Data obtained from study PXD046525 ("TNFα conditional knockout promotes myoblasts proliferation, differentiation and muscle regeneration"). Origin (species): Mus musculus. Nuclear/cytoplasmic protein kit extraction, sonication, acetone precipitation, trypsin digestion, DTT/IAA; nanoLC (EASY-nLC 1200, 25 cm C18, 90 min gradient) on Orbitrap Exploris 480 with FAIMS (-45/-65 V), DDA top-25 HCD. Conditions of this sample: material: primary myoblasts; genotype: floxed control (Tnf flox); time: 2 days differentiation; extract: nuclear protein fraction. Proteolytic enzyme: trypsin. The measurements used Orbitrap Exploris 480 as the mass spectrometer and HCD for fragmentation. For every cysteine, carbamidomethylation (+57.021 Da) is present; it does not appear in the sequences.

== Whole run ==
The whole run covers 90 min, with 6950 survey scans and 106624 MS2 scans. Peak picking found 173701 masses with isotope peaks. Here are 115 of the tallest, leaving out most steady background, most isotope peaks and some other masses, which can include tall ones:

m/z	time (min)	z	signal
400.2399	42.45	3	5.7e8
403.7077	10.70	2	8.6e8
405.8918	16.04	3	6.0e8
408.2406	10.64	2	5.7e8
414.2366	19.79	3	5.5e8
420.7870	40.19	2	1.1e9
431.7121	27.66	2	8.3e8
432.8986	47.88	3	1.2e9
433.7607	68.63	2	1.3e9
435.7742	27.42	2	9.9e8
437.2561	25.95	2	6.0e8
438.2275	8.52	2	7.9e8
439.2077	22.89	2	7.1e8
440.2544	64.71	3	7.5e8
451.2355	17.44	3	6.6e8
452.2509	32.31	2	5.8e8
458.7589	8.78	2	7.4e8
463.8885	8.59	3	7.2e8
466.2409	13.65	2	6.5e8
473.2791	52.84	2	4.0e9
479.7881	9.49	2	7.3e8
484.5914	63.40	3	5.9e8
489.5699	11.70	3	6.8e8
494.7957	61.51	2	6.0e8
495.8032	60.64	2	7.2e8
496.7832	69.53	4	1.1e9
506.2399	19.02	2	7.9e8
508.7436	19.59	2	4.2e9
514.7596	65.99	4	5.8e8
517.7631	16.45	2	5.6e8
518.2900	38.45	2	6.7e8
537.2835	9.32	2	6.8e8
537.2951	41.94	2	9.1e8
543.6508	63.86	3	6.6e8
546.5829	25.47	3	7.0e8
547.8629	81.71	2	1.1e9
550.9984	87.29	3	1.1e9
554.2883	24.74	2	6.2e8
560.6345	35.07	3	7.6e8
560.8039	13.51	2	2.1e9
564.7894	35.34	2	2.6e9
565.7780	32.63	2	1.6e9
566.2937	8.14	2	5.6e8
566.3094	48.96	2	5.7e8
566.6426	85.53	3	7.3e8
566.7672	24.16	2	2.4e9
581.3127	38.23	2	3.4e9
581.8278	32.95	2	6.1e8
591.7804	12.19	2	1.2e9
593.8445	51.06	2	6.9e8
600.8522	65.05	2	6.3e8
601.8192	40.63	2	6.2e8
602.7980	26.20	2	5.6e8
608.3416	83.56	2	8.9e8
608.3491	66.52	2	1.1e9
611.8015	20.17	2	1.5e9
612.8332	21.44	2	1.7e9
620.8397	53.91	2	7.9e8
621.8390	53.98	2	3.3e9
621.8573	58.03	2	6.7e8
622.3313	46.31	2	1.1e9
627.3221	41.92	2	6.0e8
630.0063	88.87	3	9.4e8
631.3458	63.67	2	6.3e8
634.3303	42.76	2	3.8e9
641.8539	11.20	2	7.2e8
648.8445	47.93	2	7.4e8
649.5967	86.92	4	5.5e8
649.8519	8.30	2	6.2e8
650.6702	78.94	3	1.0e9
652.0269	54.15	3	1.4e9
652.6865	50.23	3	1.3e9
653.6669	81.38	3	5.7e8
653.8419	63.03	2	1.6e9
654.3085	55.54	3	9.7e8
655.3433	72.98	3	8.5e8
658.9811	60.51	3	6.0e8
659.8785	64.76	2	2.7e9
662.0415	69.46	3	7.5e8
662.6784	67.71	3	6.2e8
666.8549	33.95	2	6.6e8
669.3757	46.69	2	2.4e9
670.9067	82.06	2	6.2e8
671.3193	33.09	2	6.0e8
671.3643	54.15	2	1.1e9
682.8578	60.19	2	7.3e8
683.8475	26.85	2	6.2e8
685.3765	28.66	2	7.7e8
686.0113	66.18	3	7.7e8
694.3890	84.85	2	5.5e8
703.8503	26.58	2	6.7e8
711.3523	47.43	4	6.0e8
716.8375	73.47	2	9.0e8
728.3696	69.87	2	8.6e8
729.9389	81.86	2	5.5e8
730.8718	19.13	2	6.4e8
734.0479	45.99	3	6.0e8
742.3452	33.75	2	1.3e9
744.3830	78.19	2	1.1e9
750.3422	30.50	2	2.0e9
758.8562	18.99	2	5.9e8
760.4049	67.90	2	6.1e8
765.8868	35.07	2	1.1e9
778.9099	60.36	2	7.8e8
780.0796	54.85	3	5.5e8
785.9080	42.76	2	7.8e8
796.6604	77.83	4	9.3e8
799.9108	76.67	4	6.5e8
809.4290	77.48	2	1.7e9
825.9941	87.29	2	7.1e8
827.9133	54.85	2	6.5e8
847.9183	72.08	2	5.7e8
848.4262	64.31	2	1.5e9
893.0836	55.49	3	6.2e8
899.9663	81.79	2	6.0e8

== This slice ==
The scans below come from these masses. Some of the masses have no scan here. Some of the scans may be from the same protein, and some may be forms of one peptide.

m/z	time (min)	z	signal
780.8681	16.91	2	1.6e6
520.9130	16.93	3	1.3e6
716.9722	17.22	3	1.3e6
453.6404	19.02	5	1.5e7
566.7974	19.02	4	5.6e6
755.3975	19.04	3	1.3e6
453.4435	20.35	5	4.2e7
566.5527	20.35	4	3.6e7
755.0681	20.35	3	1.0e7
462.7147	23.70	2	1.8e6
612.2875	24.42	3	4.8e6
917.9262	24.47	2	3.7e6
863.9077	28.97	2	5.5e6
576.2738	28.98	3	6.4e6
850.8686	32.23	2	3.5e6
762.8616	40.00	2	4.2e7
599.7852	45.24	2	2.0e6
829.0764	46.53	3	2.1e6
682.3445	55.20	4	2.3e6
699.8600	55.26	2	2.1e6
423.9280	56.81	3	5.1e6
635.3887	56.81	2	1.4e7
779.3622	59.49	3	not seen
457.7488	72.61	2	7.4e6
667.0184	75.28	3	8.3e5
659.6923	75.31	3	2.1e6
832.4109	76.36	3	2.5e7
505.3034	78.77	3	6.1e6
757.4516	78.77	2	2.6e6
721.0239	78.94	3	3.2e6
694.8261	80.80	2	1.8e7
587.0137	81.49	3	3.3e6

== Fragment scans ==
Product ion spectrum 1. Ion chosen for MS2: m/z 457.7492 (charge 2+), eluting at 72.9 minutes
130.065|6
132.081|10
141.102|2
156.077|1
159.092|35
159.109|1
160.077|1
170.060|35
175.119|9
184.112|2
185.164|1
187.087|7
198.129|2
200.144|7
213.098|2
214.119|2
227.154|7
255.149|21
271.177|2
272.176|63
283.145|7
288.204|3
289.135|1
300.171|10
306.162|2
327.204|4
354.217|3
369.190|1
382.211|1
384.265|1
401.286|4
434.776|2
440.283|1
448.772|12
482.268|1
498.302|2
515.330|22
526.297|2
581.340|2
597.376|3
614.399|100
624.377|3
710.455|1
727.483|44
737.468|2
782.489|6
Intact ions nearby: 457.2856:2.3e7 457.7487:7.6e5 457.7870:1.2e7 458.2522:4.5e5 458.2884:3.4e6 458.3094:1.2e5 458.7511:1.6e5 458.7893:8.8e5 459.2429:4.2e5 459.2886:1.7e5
Best match: unidentified

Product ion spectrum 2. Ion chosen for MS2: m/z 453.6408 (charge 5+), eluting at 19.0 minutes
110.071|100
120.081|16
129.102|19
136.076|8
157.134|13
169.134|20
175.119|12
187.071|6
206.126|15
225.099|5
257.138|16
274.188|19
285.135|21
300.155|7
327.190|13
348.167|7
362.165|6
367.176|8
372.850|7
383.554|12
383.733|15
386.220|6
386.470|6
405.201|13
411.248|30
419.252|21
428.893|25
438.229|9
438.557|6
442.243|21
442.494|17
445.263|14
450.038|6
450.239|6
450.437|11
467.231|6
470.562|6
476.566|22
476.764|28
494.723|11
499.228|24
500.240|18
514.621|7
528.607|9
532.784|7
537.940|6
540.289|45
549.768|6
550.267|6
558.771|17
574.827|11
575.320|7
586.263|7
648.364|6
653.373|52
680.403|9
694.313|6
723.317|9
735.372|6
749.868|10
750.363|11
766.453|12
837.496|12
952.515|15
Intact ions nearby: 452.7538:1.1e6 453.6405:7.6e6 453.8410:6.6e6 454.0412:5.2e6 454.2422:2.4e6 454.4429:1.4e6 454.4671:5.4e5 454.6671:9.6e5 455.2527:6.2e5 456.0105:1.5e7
Best match: HFVDSHHQKPVN(deam)AIIEHVR
How sure: confident, 99%
From: Staphylococcal nuclease domain-containing protein 1 (Snd1, Q78PY7)
Identified fragments: immonium H = 110.071, immonium F = 120.081, y1 = 175.119, int N(deam)A = 187.071, y3++ = 206.126, int SH = 225.099, a2 = 257.138, y2 = 274.188, b2 = 285.135, int N(deam)AI = 300.155, y5++ = 327.190, b6++ = 362.165, b9+++ = 372.850, y10+++ = 383.554, y6++ = 383.733, b10+++ = 405.201, y3 = 411.248, y7++ = 419.252, b11+++ = 438.229, precursor-H2O^5 = 450.038, precursor-NH3^5 = 450.239, precursor-NH3^5 M+1 = 450.437, b12+++ = 476.566, y8++ = 476.764, b8++ = 494.723, b4 = 499.228, b13+++ = 500.240, y13+++ = 514.621, b14+++ = 537.940, y4 = 540.289, b9-H2O++ = 549.768, b9-H2O++ M+1 = 550.267, b9++ = 558.771, y10++ = 574.827, b5 = 586.263, y5 = 653.373, b6 = 723.317, b13++ = 749.868, b13++ M+1 = 750.363, y6 = 766.453, y7 = 837.496, y8 = 952.515

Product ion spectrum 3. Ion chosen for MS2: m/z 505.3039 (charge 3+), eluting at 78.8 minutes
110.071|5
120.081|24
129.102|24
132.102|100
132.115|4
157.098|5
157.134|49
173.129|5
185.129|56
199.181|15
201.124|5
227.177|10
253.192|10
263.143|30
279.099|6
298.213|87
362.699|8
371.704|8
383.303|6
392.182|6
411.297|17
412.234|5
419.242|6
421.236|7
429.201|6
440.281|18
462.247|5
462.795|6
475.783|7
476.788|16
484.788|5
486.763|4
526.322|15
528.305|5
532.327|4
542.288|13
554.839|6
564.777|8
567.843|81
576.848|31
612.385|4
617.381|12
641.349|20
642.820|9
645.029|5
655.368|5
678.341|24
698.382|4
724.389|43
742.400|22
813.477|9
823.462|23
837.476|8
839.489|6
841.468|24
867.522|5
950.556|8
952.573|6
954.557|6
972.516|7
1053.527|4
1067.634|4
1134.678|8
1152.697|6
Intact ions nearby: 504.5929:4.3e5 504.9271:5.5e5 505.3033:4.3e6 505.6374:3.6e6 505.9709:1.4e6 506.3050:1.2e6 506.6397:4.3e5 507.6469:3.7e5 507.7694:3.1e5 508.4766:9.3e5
Best match: ALLLPGHHLVTVML
How sure: confident, 99%
From: Staphylococcal nuclease domain-containing protein 1 (Snd1, Q78PY7)
Identified fragments: immonium H = 110.071, y1 = 132.102, a2 = 157.134, int VT-CO = 173.129, b2 = 185.129, int LL-CO = 199.181, int VT = 201.124, int LL = 227.177, y2 = 263.143, b3 = 298.213, a4 = 383.303, b4 = 411.297, int PGHH = 429.201, b9++ = 476.788, b10++ = 526.322, b11-H2O++ = 567.843, b11++ = 576.848, b12-H2O++ = 617.381, int PGHHLV = 641.349, b8 = 839.489, b9 = 952.573, b11-H2O = 1134.678, b11 = 1152.697

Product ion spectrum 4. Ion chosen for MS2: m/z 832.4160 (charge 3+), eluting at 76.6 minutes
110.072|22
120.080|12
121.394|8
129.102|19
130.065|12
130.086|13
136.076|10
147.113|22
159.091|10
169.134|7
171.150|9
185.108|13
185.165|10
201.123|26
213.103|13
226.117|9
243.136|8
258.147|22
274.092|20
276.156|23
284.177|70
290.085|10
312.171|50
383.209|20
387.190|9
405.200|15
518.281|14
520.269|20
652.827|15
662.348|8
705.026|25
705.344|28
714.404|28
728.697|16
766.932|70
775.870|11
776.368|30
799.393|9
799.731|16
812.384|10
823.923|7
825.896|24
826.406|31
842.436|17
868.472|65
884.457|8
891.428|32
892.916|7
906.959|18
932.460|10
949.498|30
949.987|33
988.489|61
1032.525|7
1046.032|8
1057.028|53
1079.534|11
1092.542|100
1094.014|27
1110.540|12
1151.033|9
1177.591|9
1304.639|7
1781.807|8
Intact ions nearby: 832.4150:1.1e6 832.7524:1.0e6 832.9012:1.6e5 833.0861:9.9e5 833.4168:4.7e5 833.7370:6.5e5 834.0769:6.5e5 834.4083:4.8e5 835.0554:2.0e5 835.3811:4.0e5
Best match: (+26)-VWAHYEERPVEEVMPVLEEK
How sure: leaning, 75%
From: Staphylococcal nuclease domain-containing protein 1 (Snd1, Q78PY7), if the peptide is right
Identified fragments: immonium H = 110.072, y1-H2O = 129.102, y1-NH3 = 130.086, immonium Y = 136.076, y1 = 147.113, immonium W = 159.091, int LE = 243.136, y2-H2O = 258.147, y2 = 276.156, a2 = 284.177, b2 = 312.171, b3 = 383.209, y3-H2O = 387.190, y3 = 405.200, y4 = 518.281, b4 = 520.269, y6 = 714.404, y18+++ = 728.697, b12++ = 776.368, b6 = 812.384, b13++ = 825.896, precursor-H2O+++ = 826.406, y14++ = 842.436, b14++ = 891.428, y15++ = 906.959, y16++ = 988.489, b17++ = 1046.032, y17++ = 1057.028, y18++ = 1092.542, b18++ = 1110.540

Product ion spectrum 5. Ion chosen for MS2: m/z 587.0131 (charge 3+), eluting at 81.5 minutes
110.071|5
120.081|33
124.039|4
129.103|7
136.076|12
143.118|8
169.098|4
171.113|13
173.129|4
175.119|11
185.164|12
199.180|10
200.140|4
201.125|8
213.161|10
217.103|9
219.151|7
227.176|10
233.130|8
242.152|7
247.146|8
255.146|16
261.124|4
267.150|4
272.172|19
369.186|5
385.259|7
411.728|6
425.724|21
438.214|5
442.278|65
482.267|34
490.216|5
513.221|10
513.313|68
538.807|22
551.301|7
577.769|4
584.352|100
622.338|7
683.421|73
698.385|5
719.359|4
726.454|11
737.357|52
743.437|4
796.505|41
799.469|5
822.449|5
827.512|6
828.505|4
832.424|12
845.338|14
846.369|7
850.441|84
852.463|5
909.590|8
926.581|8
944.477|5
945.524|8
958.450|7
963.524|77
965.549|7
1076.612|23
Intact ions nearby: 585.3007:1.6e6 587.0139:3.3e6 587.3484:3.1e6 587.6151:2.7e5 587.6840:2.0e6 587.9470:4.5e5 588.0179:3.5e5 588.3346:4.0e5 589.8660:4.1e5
Best match: AHTQLADIIIVAAGIPR
How sure: confident, 99%
From: Bifunctional methylenetetrahydrofolate dehydrogenase/cyclohydrolase 2, mitochondrial (Mthfd2l, D3YZG8)
Identified fragments: immonium H = 110.071, int VA-CO = 143.118, int VA = 171.113, y1 = 175.119, int IV-CO = 185.164, int II-CO = 199.180, int IV = 213.161, int II = 227.176, int QL = 242.152, y2-NH3 = 255.146, y2 = 272.172, b7++ = 369.186, y3 = 385.259, b8++ = 425.724, b4 = 438.214, y4 = 442.278, b9++ = 482.267, y5 = 513.313, b10++ = 538.807, b5 = 551.301, y6 = 584.352, b6 = 622.338, y7 = 683.421, b7 = 737.357, y8 = 796.505, a8 = 822.449, b8-H2O = 832.424, b8 = 850.441, y9 = 909.590, b9-H2O = 945.524, b9 = 963.524, b10 = 1076.612

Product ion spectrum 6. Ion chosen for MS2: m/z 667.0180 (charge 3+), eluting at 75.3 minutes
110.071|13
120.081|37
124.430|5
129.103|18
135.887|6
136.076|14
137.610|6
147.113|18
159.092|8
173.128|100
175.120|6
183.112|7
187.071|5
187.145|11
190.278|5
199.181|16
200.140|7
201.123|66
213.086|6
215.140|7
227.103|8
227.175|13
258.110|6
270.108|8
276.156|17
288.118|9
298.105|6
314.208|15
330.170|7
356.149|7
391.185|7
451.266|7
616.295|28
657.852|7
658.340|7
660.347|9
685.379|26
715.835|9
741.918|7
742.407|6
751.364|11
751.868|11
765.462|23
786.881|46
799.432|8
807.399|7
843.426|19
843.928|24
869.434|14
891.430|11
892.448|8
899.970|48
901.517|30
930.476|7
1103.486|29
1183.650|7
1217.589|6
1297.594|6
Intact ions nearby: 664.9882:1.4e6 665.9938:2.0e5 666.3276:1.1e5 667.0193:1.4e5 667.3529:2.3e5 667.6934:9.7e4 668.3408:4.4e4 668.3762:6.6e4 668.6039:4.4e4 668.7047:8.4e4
Best match: TVLIAADVLPDGPVPQDEK and a sodium ion in place of a proton (+21.982 Da), position not fixed by the fragments
How sure: fairly confident, 90%
From: Coiled-coil domain-containing protein 134 (Ccdc134, Q8C7V8)
Identified fragments: y1-H2O = 129.103, y1 = 147.113, a2 = 173.128, b2-H2O = 183.112, int AD = 187.071, int LI-CO = 199.181, b2 = 201.123, int LI = 227.175, int AAD = 258.110, y2 = 276.156, b3 = 314.208, y3 = 391.185, y5 = 616.295, y12++ = 658.340, y13++ = 715.835, y14++ = 751.364, y14++ M+1 = 751.868, b8-H2O = 765.462, y15++ = 786.881, y16++ = 843.426, y16++ M+1 = 843.928, y8 = 869.434, y17++ = 899.970, y10 = 1103.486

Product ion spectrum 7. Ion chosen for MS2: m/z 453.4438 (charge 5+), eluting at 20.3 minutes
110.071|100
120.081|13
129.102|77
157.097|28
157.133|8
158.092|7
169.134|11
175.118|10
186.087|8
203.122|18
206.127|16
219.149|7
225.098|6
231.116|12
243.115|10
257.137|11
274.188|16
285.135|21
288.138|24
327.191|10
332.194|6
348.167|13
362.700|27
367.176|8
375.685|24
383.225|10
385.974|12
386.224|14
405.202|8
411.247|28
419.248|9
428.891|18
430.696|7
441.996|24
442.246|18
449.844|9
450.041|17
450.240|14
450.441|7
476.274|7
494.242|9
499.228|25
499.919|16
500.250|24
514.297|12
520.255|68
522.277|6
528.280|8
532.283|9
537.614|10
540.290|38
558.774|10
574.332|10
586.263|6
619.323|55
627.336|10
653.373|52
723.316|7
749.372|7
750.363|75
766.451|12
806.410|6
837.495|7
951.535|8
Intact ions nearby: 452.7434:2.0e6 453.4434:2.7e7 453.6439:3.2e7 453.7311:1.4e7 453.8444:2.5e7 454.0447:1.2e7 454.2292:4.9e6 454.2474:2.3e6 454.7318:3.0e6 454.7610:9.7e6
Relative to scan 2, this peptide measures about 0.98 Da lighter. The peaks in common include scan 2's y3, y3++, y4, y5, y5++, y6, y7 and y7++. Moved by the same mass, divided by the ion's charge: scan 2's b13++ to 749.372, b13+++ to 499.919, b14+++ to 537.614, y8 to 951.535, y8++ to 476.274.
Best match: HFVDSHHQKPVNAIIEHVR
How sure: confident, 99%
From: Staphylococcal nuclease domain-containing protein 1 (Snd1, Q78PY7)
Identified fragments: immonium H = 110.071, immonium F = 120.081, y1-NH3 = 158.092, y1 = 175.118, int NA = 186.087, y3++ = 206.127, int SH = 225.098, a2 = 257.137, y2 = 274.188, b2 = 285.135, y5++ = 327.191, y10+++ = 383.225, b10+++ = 405.202, y3 = 411.247, y7++ = 419.248, b7++ = 430.696, precursor-H2O^5 = 449.844, precursor-NH3^5 = 450.041, precursor-NH3^5 M+1 = 450.240, precursor-NH3^5 M+2 = 450.441, y8++ = 476.274, b4 = 499.228, b13+++ = 499.919, b13+++ M+1 = 500.250, y13+++ = 514.297, y4-H2O = 522.277, b14+++ = 537.614, y4 = 540.290, b9++ = 558.774, y10++ = 574.332, b5 = 586.263, y16+++ = 627.336, y5 = 653.373, b6 = 723.316, b13++ = 749.372, y6 = 766.451, y7 = 837.495, y8 = 951.535

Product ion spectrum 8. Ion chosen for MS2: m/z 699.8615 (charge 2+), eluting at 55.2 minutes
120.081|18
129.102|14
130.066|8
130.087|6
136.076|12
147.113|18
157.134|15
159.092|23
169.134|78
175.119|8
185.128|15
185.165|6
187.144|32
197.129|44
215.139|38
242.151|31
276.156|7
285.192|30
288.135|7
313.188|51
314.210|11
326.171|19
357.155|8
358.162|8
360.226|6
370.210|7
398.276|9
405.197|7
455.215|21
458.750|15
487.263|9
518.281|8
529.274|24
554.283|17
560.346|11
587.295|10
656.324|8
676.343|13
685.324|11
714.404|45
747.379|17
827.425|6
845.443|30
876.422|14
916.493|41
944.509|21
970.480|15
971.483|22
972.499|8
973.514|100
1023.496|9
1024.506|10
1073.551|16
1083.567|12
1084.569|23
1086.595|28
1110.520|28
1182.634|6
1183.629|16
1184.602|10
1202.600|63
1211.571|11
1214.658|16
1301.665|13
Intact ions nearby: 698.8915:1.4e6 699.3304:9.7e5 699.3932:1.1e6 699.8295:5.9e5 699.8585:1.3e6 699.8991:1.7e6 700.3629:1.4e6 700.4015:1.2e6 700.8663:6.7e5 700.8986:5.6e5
Best match: PVEEVMPVLEEK
How sure: confident, 99%
From: Staphylococcal nuclease domain-containing protein 1 (Snd1, Q78PY7)
Identified fragments: y1-H2O = 129.102, y1-NH3 = 130.087, y1 = 147.113, a2 = 169.134, b2 = 197.129, y2 = 276.156, b3 = 326.171, int VEE = 358.162, y3 = 405.197, b4 = 455.215, y4 = 518.281, b5 = 554.283, b6 = 685.324, y6 = 714.404, y7 = 845.443, y8 = 944.509, y9 = 1073.551, y10 = 1202.600, y11 = 1301.665

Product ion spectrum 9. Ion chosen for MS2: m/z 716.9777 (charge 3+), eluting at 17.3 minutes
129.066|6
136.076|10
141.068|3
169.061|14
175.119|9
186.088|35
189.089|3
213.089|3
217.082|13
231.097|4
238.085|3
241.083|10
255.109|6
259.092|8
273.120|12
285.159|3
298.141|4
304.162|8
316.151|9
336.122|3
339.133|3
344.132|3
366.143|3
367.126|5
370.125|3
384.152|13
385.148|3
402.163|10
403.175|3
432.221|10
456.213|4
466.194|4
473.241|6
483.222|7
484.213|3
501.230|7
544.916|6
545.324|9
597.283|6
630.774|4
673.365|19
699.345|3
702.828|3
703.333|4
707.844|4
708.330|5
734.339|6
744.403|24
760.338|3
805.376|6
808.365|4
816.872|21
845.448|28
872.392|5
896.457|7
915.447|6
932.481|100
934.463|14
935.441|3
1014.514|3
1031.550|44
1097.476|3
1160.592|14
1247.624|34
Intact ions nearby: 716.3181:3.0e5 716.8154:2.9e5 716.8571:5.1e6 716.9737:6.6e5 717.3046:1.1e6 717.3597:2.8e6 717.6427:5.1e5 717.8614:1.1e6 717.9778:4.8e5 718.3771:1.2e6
Best match: EEEEPMDTSSVTHTEHYK
How sure: fairly confident, 90%
From: Heterogeneous nuclear ribonucleoprotein Q (Hnrnpr, Q8VHM5)
Identified fragments: immonium Y = 136.076, a2 = 231.097, b2-H2O = 241.083, b2 = 259.092, b3-H2O = 370.125, y12++ = 702.828, y12++ M+1 = 703.333, y14-NH3++ = 808.365, y14++ = 816.872, y15-H2O++ = 872.392, y7 = 915.447, y8 = 1014.514
Looks chimeric with: GQSEVSTAQLQER [z=2] - y1 = 175.119, b2 = 186.088, b3 = 273.120, y2 = 304.162, b4 = 402.163, y3 = 432.221, b5 = 501.230, y5 = 673.365, y6 = 744.403, y7 = 845.448, y8 = 932.481, y9 = 1031.550, y10 = 1160.592, y11 = 1247.624

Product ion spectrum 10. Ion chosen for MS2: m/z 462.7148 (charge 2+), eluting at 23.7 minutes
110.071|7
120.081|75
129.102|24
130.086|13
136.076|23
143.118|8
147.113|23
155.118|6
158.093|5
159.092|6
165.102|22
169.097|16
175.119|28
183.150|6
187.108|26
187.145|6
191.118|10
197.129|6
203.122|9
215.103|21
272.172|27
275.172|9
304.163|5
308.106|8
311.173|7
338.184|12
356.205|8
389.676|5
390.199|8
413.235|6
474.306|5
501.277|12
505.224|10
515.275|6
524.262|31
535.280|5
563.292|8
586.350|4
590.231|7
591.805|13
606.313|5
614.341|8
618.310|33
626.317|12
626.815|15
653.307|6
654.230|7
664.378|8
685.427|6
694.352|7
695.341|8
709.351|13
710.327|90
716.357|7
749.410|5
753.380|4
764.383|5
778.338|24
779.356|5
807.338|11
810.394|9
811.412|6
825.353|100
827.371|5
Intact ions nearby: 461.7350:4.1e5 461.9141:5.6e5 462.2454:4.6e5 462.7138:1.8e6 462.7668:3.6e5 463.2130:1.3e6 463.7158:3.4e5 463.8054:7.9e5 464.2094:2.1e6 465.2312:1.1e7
Best match: VDGEWYR
How sure: confident, 99%
From: Staphylococcal nuclease domain-containing protein 1 (Snd1, Q78PY7)
Identified fragments: immonium Y = 136.076, y1-NH3 = 158.093, immonium W = 159.092, y1 = 175.119, a2 = 187.108, b2 = 215.103, y2 = 338.184, y3 = 524.262, y4 = 653.307, y5 = 710.327, y6-H2O = 807.338, y6 = 825.353

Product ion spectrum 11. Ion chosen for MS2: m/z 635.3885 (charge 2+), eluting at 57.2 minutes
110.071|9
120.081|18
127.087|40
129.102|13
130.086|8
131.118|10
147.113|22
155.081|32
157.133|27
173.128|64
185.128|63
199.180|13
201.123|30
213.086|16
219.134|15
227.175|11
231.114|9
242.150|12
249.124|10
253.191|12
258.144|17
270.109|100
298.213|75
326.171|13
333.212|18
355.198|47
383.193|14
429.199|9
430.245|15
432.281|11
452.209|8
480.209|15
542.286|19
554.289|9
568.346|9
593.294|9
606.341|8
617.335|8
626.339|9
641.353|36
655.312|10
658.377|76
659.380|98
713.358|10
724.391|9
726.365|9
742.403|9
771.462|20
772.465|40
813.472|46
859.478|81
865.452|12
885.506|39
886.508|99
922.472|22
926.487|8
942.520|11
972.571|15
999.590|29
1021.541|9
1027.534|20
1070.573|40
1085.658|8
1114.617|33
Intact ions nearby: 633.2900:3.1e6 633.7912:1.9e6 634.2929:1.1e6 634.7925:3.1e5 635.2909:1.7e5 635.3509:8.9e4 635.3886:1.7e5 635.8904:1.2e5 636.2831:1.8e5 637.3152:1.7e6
Best match: ALLLPGHHLVTV
How sure: leaning, 65%
From: Staphylococcal nuclease domain-containing protein 1 (Snd1, Q78PY7), if the peptide is right
Identified fragments: immonium H = 110.071, a2 = 157.133, b2 = 185.128, y2-H2O = 201.123, y2 = 219.134, b3 = 298.213, int PGHH = 429.199, y8++ = 430.245, int PGHHL = 542.286, y5 = 568.346, int PGHHLV = 641.353, y8 = 859.478, y9 = 972.571

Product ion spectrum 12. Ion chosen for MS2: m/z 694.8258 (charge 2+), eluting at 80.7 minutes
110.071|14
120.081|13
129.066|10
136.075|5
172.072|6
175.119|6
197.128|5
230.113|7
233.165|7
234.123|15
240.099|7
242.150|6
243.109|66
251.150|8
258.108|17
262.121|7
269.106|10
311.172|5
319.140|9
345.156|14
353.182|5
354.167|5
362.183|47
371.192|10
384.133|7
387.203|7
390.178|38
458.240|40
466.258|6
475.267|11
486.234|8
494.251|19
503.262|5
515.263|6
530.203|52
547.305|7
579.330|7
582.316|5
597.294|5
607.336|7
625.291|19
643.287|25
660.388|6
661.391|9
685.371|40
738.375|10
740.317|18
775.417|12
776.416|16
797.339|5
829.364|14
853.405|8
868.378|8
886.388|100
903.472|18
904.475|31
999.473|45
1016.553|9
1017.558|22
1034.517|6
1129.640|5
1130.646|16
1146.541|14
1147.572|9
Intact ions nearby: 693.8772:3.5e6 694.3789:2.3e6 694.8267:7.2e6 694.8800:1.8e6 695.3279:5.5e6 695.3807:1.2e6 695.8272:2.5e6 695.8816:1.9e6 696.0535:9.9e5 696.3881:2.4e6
Best match: AGNFIGWLHMDGA
How sure: confident, 99%
From: Staphylococcal nuclease domain-containing protein 1 (Snd1, Q78PY7)
Identified fragments: immonium H = 110.071, immonium F = 120.081, b2 = 129.066, int GN = 172.072, int NF-CO = 234.123, b3 = 243.109, int LH = 251.150, int NF = 262.121, int HM = 269.106, int GNF = 319.140, a4 = 362.183, int HMD = 384.133, b4 = 390.178, a5 = 475.267, b5-NH3 = 486.234, int GWLH = 494.251, b5 = 503.262, y5 = 530.203, y6 = 643.287, y7 = 829.364, y8-H2O = 868.378, y8 = 886.388, y9 = 999.473, y10 = 1146.541

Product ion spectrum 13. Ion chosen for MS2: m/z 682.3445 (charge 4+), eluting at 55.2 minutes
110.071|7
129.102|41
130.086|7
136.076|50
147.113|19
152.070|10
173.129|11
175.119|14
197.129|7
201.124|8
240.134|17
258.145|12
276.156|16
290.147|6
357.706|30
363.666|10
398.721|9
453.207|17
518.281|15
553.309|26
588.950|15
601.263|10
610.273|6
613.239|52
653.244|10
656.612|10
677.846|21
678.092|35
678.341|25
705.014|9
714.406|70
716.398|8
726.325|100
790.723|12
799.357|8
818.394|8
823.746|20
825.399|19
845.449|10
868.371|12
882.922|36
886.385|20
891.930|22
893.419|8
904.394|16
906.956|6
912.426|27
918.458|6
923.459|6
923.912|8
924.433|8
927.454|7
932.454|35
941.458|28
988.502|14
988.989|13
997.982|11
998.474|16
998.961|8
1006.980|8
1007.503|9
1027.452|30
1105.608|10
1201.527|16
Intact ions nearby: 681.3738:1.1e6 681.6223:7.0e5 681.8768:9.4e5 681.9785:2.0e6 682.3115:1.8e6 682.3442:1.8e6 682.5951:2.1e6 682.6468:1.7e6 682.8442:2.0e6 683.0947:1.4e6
Compared with scan 8, this peptide measures about 1327.64 Da heavier. The peaks in common include that scan's y1, y2, y4, y6 and y7.
Best match: EKVWAHYEERPVEEVMPVLEEK
How sure: confident, 99%
From: Staphylococcal nuclease domain-containing protein 1 (Snd1, Q78PY7)
Identified fragments: immonium H = 110.071, y1-H2O = 129.102, y1-NH3 = 130.086, immonium Y = 136.076, y1 = 147.113, int PV = 197.129, b2-H2O = 240.134, b2 = 258.145, y2 = 276.156, y6++ = 357.706, y4 = 518.281, precursor-H2O++++ = 677.846, precursor-NH3++++ = 678.092, precursor-NH3++++ M+1 = 678.341, y17+++ = 705.014, y6 = 714.406, y19+++ = 790.723, b13-H2O++ = 818.394, y20+++ = 823.746, y7 = 845.449, b14-H2O++ = 882.922, b14++ = 891.930, y15++ = 906.956, b15-H2O++ = 932.454, b15++ = 941.458, y16++ = 988.502, b16-H2O++ = 997.982, b16-NH3++ = 998.474, b16++ = 1006.980

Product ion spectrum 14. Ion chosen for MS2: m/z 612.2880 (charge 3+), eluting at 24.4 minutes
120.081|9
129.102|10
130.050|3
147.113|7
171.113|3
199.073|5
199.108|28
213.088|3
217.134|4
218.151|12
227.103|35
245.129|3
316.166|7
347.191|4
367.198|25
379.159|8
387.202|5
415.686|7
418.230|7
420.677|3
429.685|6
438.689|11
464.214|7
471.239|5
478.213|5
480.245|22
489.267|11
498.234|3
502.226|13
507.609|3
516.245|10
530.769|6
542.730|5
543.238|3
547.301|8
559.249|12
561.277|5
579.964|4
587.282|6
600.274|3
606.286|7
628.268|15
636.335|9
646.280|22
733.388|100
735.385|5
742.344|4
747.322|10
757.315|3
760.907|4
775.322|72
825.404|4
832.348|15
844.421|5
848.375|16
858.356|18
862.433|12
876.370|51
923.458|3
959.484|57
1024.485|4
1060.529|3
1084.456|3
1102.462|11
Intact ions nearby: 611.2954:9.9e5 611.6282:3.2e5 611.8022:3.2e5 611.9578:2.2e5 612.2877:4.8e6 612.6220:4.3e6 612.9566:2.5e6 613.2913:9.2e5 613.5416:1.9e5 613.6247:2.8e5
Best match: RETDGSETPEPFAAEAK
How sure: confident, 99%
From: Staphylococcal nuclease domain-containing protein 1 (Snd1, Q78PY7)
Identified fragments: immonium F = 120.081, y1-H2O = 129.102, y1 = 147.113, int TP-CO = 171.113, int TP = 199.108, int PF-CO = 217.134, y2 = 218.151, int PE = 227.103, int PF = 245.129, int PFA = 316.166, y3 = 347.191, y7++ = 367.198, b7-H2O++ = 379.159, b3 = 387.202, y4 = 418.230, b8-H2O++ = 429.685, b8++ = 438.689, y9-H2O++ = 471.239, b9-H2O++ = 478.213, y9++ = 480.245, y5 = 489.267, b4 = 502.226, int PFAAE = 516.245, y10++ = 530.769, b10-H2O++ = 542.730, b5 = 559.249, int PFAAEA = 587.282, precursor-H2O+++ = 606.286, b6-H2O = 628.268, y6 = 636.335, b6 = 646.280, y7 = 733.388, a7 = 747.322, b7-H2O = 757.315, b7 = 775.322, y8-H2O = 844.421, a8 = 848.375, b8-H2O = 858.356, y8 = 862.433, b8 = 876.370, y9 = 959.484, y10 = 1060.529, b10-H2O = 1084.456, b10 = 1102.462

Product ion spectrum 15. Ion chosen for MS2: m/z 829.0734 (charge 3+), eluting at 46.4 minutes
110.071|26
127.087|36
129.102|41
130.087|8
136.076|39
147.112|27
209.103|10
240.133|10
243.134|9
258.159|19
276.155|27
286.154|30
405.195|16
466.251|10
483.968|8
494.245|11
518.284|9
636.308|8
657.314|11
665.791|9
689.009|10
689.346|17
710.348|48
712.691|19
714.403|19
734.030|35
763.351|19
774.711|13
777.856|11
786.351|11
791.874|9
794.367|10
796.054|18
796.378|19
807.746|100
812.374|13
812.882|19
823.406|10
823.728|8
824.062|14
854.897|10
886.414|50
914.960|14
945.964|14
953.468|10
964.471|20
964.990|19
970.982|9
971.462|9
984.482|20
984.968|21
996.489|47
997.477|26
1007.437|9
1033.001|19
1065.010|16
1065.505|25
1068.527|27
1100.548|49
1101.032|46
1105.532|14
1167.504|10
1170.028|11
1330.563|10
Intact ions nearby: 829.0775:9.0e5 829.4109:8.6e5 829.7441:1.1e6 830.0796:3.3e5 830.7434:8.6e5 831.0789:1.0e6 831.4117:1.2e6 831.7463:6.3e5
Relative to scan 13, this peptide measures about 241.15 Da lighter. The peaks in common include scan 13's y1, y2, y4 and y6. Moved by the same mass, divided by the ion's charge: that scan's b16++ to 886.414 (b14++ here), y19+++ to 710.348 (y17+++ here).
Best match: VWAHYEERPVEEVM(ox)PVLEEK
How sure: confident, 99%
From: Staphylococcal nuclease domain-containing protein 1 (Snd1, Q78PY7)
Identified fragments: immonium H = 110.071, y1-H2O = 129.102, y1-NH3 = 130.087, immonium Y = 136.076, y1 = 147.112, a2 = 258.159, y2 = 276.155, b2 = 286.154, y3 = 405.195, b4 = 494.245, y4 = 518.284, b5 = 657.314, y17+++ = 710.348, y6 = 714.403, b12++ = 763.351, b6 = 786.351, y19+++ = 796.054, b13++ = 812.882, precursor-NH3+++ = 823.406, b14++ = 886.414, y15++ = 914.960, b16++ = 984.482, y16++ = 996.489, y17++ = 1065.010, y17++ M+1 = 1065.505, y18-CH4SO++ = 1068.527, y18++ = 1100.548, b18++ = 1105.532

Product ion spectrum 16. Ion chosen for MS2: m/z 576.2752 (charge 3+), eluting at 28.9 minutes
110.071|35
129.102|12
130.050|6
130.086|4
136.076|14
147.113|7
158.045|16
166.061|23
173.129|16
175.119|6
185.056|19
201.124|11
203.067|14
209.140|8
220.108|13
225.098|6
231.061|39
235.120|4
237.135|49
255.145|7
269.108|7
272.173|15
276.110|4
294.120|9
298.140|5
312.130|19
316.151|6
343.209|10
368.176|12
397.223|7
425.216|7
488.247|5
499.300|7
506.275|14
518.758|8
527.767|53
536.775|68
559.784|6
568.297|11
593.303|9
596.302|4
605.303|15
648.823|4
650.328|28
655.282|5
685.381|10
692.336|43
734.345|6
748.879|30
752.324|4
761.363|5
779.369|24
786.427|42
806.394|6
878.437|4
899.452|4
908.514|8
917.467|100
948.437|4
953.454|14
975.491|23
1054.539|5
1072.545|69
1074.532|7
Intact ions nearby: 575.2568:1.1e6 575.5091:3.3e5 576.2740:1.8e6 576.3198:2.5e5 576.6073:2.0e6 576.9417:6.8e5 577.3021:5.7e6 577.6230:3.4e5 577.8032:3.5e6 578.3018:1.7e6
Best match: N(deam)DISSHPPVEGSYAPR
How sure: confident, 98%
From: Staphylococcal nuclease domain-containing protein 1 (Snd1, Q78PY7)
Identified fragments: immonium H = 110.071, immonium Y = 136.076, int IS-CO = 173.129, y1 = 175.119, int IS = 201.124, a2 = 203.067, int SH = 225.098, b2 = 231.061, int HP = 235.120, y2-NH3 = 255.145, y2 = 272.173, int SSH-H2O = 294.120, int SSH = 312.130, a3 = 316.151, y3 = 343.209, int ISSH = 425.216, y9++ = 488.247, y4 = 506.275, y10-H2O++ = 527.767, y10++ = 536.775, y5 = 593.303, y11-H2O++ = 596.302, y11++ = 605.303, y12++ = 648.823, y6 = 650.328, y13++ = 692.336, y14++ = 748.879, b7 = 752.324, y7-H2O = 761.363, y7 = 779.369, y15++ = 806.394, y8 = 878.437, b9 = 948.437, y9 = 975.491, y10-H2O = 1054.539, y10 = 1072.545

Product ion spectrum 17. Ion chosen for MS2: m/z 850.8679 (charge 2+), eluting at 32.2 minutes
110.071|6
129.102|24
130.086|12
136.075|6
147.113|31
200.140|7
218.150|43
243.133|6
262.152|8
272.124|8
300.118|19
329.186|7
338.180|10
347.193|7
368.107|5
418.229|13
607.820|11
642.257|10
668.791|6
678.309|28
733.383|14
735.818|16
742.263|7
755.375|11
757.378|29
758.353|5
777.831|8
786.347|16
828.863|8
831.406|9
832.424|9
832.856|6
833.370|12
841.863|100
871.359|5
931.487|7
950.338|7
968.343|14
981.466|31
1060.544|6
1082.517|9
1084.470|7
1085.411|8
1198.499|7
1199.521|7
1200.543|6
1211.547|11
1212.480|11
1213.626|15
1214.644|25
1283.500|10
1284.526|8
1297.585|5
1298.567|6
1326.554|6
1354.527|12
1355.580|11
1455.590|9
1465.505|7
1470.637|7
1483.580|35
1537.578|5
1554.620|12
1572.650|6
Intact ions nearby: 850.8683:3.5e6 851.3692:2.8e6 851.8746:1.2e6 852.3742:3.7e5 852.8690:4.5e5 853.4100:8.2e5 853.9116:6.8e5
Relative to scan 14, the neutral mass is about 134.12 Da lighter. The peaks in common include scan 14's y1, y2, y3, y4, y7 and y10. Shifted by that mass: scan 14's b10 to 968.343 (b9 here).
Best match: ETDGSETPEPFAAEAK, carrying a sodium ion in place of a proton (+21.982 Da) at an undetermined site
How sure: fairly confident, 90%
From: Staphylococcal nuclease domain-containing protein 1 (Snd1, Q78PY7)
Identified fragments: y1-H2O = 129.102, y1-NH3 = 130.086, y1 = 147.113, y2-H2O = 200.140, y2 = 218.150, int AAE = 272.124, y3-H2O = 329.186, y3 = 347.193, y4 = 418.229, y13++ = 678.309, y7 = 733.383, y14++ = 735.818, y15-NH3++ = 777.831, y15++ = 786.347, precursor-H2O++ = 841.863, b9-H2O = 950.338, b9 = 968.343, y10 = 1060.544, y11 = 1211.547, b11 = 1212.480, b12 = 1283.500, a13 = 1326.554, b13 = 1354.527, a14 = 1455.590, y14 = 1470.637, b14 = 1483.580, b15 = 1554.620

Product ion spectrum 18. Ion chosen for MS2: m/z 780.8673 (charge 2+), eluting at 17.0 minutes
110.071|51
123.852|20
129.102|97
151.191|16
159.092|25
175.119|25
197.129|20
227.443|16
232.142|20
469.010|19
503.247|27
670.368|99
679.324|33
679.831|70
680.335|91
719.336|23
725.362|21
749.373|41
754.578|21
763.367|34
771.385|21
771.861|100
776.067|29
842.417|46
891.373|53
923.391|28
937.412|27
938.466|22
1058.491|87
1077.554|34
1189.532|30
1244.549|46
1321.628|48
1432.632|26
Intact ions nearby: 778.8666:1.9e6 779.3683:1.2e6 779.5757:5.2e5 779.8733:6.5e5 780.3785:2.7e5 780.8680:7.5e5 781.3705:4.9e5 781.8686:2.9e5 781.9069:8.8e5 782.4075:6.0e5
Best match: KGMWSEGN(deam)GSHTIR
How sure: fairly confident, 90%
From: Staphylococcal nuclease domain-containing protein 1 (Snd1, Q78PY7)
Identified fragments: immonium H = 110.071, immonium W = 159.092, y1 = 175.119, b4 = 503.247, y6 = 670.368, precursor-H2O++ = 771.861, y8 = 842.417, b8 = 891.373, y10 = 1058.491, y13 = 1432.632

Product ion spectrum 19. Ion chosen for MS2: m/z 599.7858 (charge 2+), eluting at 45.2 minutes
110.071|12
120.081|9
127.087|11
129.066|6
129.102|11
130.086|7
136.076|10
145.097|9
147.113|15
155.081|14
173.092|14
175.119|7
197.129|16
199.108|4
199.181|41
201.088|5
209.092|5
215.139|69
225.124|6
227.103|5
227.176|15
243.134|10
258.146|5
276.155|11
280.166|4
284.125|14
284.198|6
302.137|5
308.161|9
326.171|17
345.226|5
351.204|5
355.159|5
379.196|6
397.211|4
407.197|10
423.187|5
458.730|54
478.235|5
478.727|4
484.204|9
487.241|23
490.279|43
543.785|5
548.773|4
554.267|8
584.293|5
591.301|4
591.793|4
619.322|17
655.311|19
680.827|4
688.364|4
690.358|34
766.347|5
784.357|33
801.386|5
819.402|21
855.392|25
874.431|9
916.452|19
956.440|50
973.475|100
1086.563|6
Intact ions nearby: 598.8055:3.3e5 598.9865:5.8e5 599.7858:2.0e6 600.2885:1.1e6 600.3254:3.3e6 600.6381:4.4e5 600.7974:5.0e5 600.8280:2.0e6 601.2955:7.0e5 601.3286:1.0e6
Best match: EITAETFMEK
How sure: confident, 99%
From: Growth arrest-specific protein 2 (Gas2, P11862)
Identified fragments: immonium F = 120.081, y1-H2O = 129.102, y1-NH3 = 130.086, y1 = 147.113, a2 = 215.139, b2-H2O = 225.124, b2 = 243.134, y2-H2O = 258.146, y2 = 276.155, int TAE-H2O = 284.125, int TAE = 302.137, b3-H2O = 326.171, b4-H2O = 397.211, y3 = 407.197, y8++ = 478.727, y4 = 554.267, y5 = 655.311, y6-H2O = 766.347, y6 = 784.357, y7 = 855.392, y8 = 956.440
Looks chimeric with: ILGPEAEPAFR [z=2] - y1 = 175.119, b2 = 227.176, b3 = 284.198, y4 = 490.279, y5 = 619.322, y6 = 690.358, y7 = 819.402, y8 = 916.452, y9 = 973.475, y10 = 1086.563

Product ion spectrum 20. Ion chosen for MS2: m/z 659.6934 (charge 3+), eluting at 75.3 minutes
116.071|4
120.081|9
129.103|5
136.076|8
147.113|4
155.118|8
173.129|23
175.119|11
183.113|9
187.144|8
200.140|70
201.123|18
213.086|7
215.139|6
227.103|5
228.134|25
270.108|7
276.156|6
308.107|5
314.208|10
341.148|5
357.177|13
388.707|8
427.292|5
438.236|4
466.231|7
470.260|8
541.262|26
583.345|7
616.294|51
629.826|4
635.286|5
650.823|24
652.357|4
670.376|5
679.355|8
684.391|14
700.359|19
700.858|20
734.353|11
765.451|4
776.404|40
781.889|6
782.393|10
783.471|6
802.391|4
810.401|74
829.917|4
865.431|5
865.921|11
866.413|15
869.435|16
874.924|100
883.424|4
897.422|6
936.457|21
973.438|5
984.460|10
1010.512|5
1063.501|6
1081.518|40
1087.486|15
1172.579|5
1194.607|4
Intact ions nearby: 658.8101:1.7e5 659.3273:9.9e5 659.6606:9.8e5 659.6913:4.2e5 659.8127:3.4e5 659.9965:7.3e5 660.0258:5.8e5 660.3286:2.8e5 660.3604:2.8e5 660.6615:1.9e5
Relative to scan 6, this peptide measures about 21.97 Da lighter. Recurring here: that scan's b2, b3, y1, y2, y5 and y8. Moved by the same mass: scan 6's y10 to 1081.518.
Best match: TVLIAADVLPDGPVPQDEK
How sure: confident, 99%
From: Coiled-coil domain-containing protein 134 (Ccdc134, Q8C7V8)
Identified fragments: y1-H2O = 129.103, y1 = 147.113, a2 = 173.129, b2-H2O = 183.113, b2 = 201.123, int PDG = 270.108, y2 = 276.156, b3 = 314.208, int PQD = 341.148, int AADV = 357.177, b4 = 427.292, int PDGPV = 466.231, y10++ = 541.262, y5 = 616.294, b7 = 684.391, b8-H2O = 765.451, y8 = 869.435, y9 = 984.460, y10-H2O = 1063.501, y10 = 1081.518, y11 = 1194.607

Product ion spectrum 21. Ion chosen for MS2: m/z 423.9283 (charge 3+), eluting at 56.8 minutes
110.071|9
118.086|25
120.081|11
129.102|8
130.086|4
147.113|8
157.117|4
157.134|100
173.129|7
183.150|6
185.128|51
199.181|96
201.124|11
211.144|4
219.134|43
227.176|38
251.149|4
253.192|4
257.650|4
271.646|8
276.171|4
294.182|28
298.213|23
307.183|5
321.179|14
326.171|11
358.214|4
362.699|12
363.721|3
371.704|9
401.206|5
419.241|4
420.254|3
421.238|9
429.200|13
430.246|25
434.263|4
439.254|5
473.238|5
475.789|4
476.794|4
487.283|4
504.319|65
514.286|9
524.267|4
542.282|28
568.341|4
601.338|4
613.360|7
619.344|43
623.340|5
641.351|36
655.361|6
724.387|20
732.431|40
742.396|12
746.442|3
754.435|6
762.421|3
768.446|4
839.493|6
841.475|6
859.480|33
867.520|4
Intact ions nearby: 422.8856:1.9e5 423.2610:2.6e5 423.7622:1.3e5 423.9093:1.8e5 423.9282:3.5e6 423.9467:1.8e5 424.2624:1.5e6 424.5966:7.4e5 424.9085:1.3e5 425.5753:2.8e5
Relative to scan 3, the neutral mass is about 244.13 Da lighter. The peaks in common include scan 3's b2, b3, b8 and b9++.
Best match: ALLLPGHHLVTV
How sure: confident, 99%
From: Staphylococcal nuclease domain-containing protein 1 (Snd1, Q78PY7)
Identified fragments: immonium H = 110.071, y1 = 118.086, a2 = 157.134, b2 = 185.128, y2-H2O = 201.124, y2 = 219.134, b3 = 298.213, b8++ = 420.254, y8-H2O++ = 421.238, int PGHH = 429.200, y8++ = 430.246, b9++ = 476.794, int PGHHL = 542.282, y5 = 568.341, int PGHHLV = 641.351, y7 = 762.421, b8 = 839.493, y8-H2O = 841.475, y8 = 859.480

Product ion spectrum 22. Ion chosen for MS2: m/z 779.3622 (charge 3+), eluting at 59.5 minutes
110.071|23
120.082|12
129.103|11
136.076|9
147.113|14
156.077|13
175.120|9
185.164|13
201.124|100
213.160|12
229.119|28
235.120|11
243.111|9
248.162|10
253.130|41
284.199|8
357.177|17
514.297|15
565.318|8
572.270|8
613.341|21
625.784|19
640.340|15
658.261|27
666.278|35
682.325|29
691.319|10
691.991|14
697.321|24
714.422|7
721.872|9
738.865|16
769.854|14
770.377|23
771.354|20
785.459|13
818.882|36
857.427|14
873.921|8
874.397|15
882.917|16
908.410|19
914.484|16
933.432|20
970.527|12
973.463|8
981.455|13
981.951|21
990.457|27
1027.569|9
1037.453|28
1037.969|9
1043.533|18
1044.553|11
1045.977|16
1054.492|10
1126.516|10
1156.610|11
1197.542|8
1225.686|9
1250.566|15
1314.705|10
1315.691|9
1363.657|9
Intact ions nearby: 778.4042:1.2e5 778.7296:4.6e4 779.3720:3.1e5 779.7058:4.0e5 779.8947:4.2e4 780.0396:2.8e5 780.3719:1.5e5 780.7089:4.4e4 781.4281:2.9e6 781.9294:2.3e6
Best match: DIQNTQCLLNVEHLSASCPH
How sure: confident, 99%
From: Staphylococcal nuclease domain-containing protein 1 (Snd1, Q78PY7)
Identified fragments: immonium H = 110.071, y1 = 156.077, a2 = 201.124, b2 = 229.119, y2-H2O = 235.120, int QN = 243.111, y2 = 253.130, b3 = 357.177, b5 = 572.270, y11++ = 625.784, y6 = 658.261, y12++ = 682.325, y13++ = 738.865, y7 = 771.354, y14++ = 818.882, y15-H2O++ = 873.921, y15-NH3++ = 874.397, y15++ = 882.917, y8 = 908.410, y16++ = 933.432, y17-H2O++ = 981.455, y17-NH3++ = 981.951, y17++ = 990.457, y9 = 1037.453, y18-NH3++ = 1045.977, y18++ = 1054.492, y11 = 1250.566, y12 = 1363.657

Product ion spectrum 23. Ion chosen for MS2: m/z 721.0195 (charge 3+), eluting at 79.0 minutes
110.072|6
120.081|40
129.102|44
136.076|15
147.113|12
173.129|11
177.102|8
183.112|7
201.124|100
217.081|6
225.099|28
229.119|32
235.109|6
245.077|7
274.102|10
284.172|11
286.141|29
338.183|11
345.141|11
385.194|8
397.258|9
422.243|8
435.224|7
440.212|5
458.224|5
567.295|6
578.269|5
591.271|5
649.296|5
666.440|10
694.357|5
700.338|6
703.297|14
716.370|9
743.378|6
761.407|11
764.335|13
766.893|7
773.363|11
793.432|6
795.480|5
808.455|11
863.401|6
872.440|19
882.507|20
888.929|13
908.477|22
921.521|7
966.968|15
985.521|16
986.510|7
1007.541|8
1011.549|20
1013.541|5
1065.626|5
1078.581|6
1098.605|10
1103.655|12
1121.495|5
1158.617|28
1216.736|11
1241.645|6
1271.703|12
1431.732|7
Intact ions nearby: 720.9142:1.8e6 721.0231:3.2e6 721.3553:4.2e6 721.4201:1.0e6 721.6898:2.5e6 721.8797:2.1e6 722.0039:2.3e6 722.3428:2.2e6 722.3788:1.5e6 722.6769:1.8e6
Best match: DLGVDETCLFESEGLVLHK
How sure: confident, 99%
From: Growth arrest-specific protein 2 (Gas2, P11862)
Identified fragments: immonium H = 110.072, immonium F = 120.081, y1-H2O = 129.102, y1 = 147.113, a2 = 201.124, int ES = 217.081, b2 = 229.119, int DE = 245.077, int SEG = 274.102, y2 = 284.172, b3 = 286.141, y3 = 397.258, y12++ = 716.370, y13++ = 766.893, y7 = 795.480, y8 = 882.507, y15++ = 888.929, y17++ = 966.968, y9 = 1011.549, y10 = 1158.617, y11 = 1271.703, y12 = 1431.732

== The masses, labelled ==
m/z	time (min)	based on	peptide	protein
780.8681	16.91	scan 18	KGMWSEGN(deam)GSHTIR	Snd1
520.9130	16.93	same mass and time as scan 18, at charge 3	KGMWSEGN(deam)GSHTIR	Snd1
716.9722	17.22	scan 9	EEEEPMDTSSVTHTEHYK	Hnrnpr
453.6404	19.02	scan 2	HFVDSHHQKPVN(deam)AIIEHVR	Snd1
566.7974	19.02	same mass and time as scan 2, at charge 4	HFVDSHHQKPVN(deam)AIIEHVR	Snd1
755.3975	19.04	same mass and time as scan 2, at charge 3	HFVDSHHQKPVN(deam)AIIEHVR	Snd1
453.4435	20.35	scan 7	HFVDSHHQKPVNAIIEHVR	Snd1
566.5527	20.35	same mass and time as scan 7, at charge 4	HFVDSHHQKPVNAIIEHVR	Snd1
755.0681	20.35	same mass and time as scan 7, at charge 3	HFVDSHHQKPVNAIIEHVR	Snd1
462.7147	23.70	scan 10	VDGEWYR	Snd1
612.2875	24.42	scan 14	RETDGSETPEPFAAEAK	Snd1
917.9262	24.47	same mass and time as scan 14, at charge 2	RETDGSETPEPFAAEAK	Snd1
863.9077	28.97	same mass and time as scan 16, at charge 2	N(deam)DISSHPPVEGSYAPR	Snd1
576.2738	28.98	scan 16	N(deam)DISSHPPVEGSYAPR	Snd1
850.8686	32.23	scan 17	ETDGSETPEPFAAEAK and a sodium ion in place of a proton (+21.982 Da), position not fixed by the fragments	Snd1
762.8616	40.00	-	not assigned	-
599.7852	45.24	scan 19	EITAETFMEK	Gas2
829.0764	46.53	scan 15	VWAHYEERPVEEVM(ox)PVLEEK	Snd1
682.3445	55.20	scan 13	EKVWAHYEERPVEEVMPVLEEK	Snd1
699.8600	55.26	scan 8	PVEEVMPVLEEK	Snd1
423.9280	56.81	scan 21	ALLLPGHHLVTV	Snd1
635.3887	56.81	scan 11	ALLLPGHHLVTV (uncertain)	Snd1, if the peptide is right
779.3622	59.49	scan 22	DIQNTQCLLNVEHLSASCPH	Snd1
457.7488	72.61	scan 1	not assigned	-
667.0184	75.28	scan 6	TVLIAADVLPDGPVPQDEK with a sodium ion in place of a proton (+21.982 Da); the site is not settled	Ccdc134
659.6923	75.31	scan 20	TVLIAADVLPDGPVPQDEK	Ccdc134
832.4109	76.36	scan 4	(+26)-VWAHYEERPVEEVMPVLEEK (uncertain)	Snd1, if the peptide is right
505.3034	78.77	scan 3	ALLLPGHHLVTVML	Snd1
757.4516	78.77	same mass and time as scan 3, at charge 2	ALLLPGHHLVTVML	Snd1
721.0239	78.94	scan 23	DLGVDETCLFESEGLVLHK	Gas2
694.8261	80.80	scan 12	AGNFIGWLHMDGA	Snd1
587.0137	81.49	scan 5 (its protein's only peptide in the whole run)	AHTQLADIIIVAAGIPR	Mthfd2l (rests on one peptide)

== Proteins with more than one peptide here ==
- Scans 2, 3, 7, 8, 10, 12, 13, 14, 15, 16, 17, 18, 21 and 22: 13 peptides of Staphylococcal nuclease domain-containing protein 1 (Snd1, Q78PY7). These scans cover residues 161-174, 185-203, 210-223, 233-249, 604-616, 655-676, 716-731, 741-747 and 820-839 of its 910 residues. Scans 4 and 11 may belong here too.
- Scans 19 and 23: 2 peptides of Growth arrest-specific protein 2 (Gas2, P11862). These scans cover residues 52-61 and 123-141 of its 314 residues.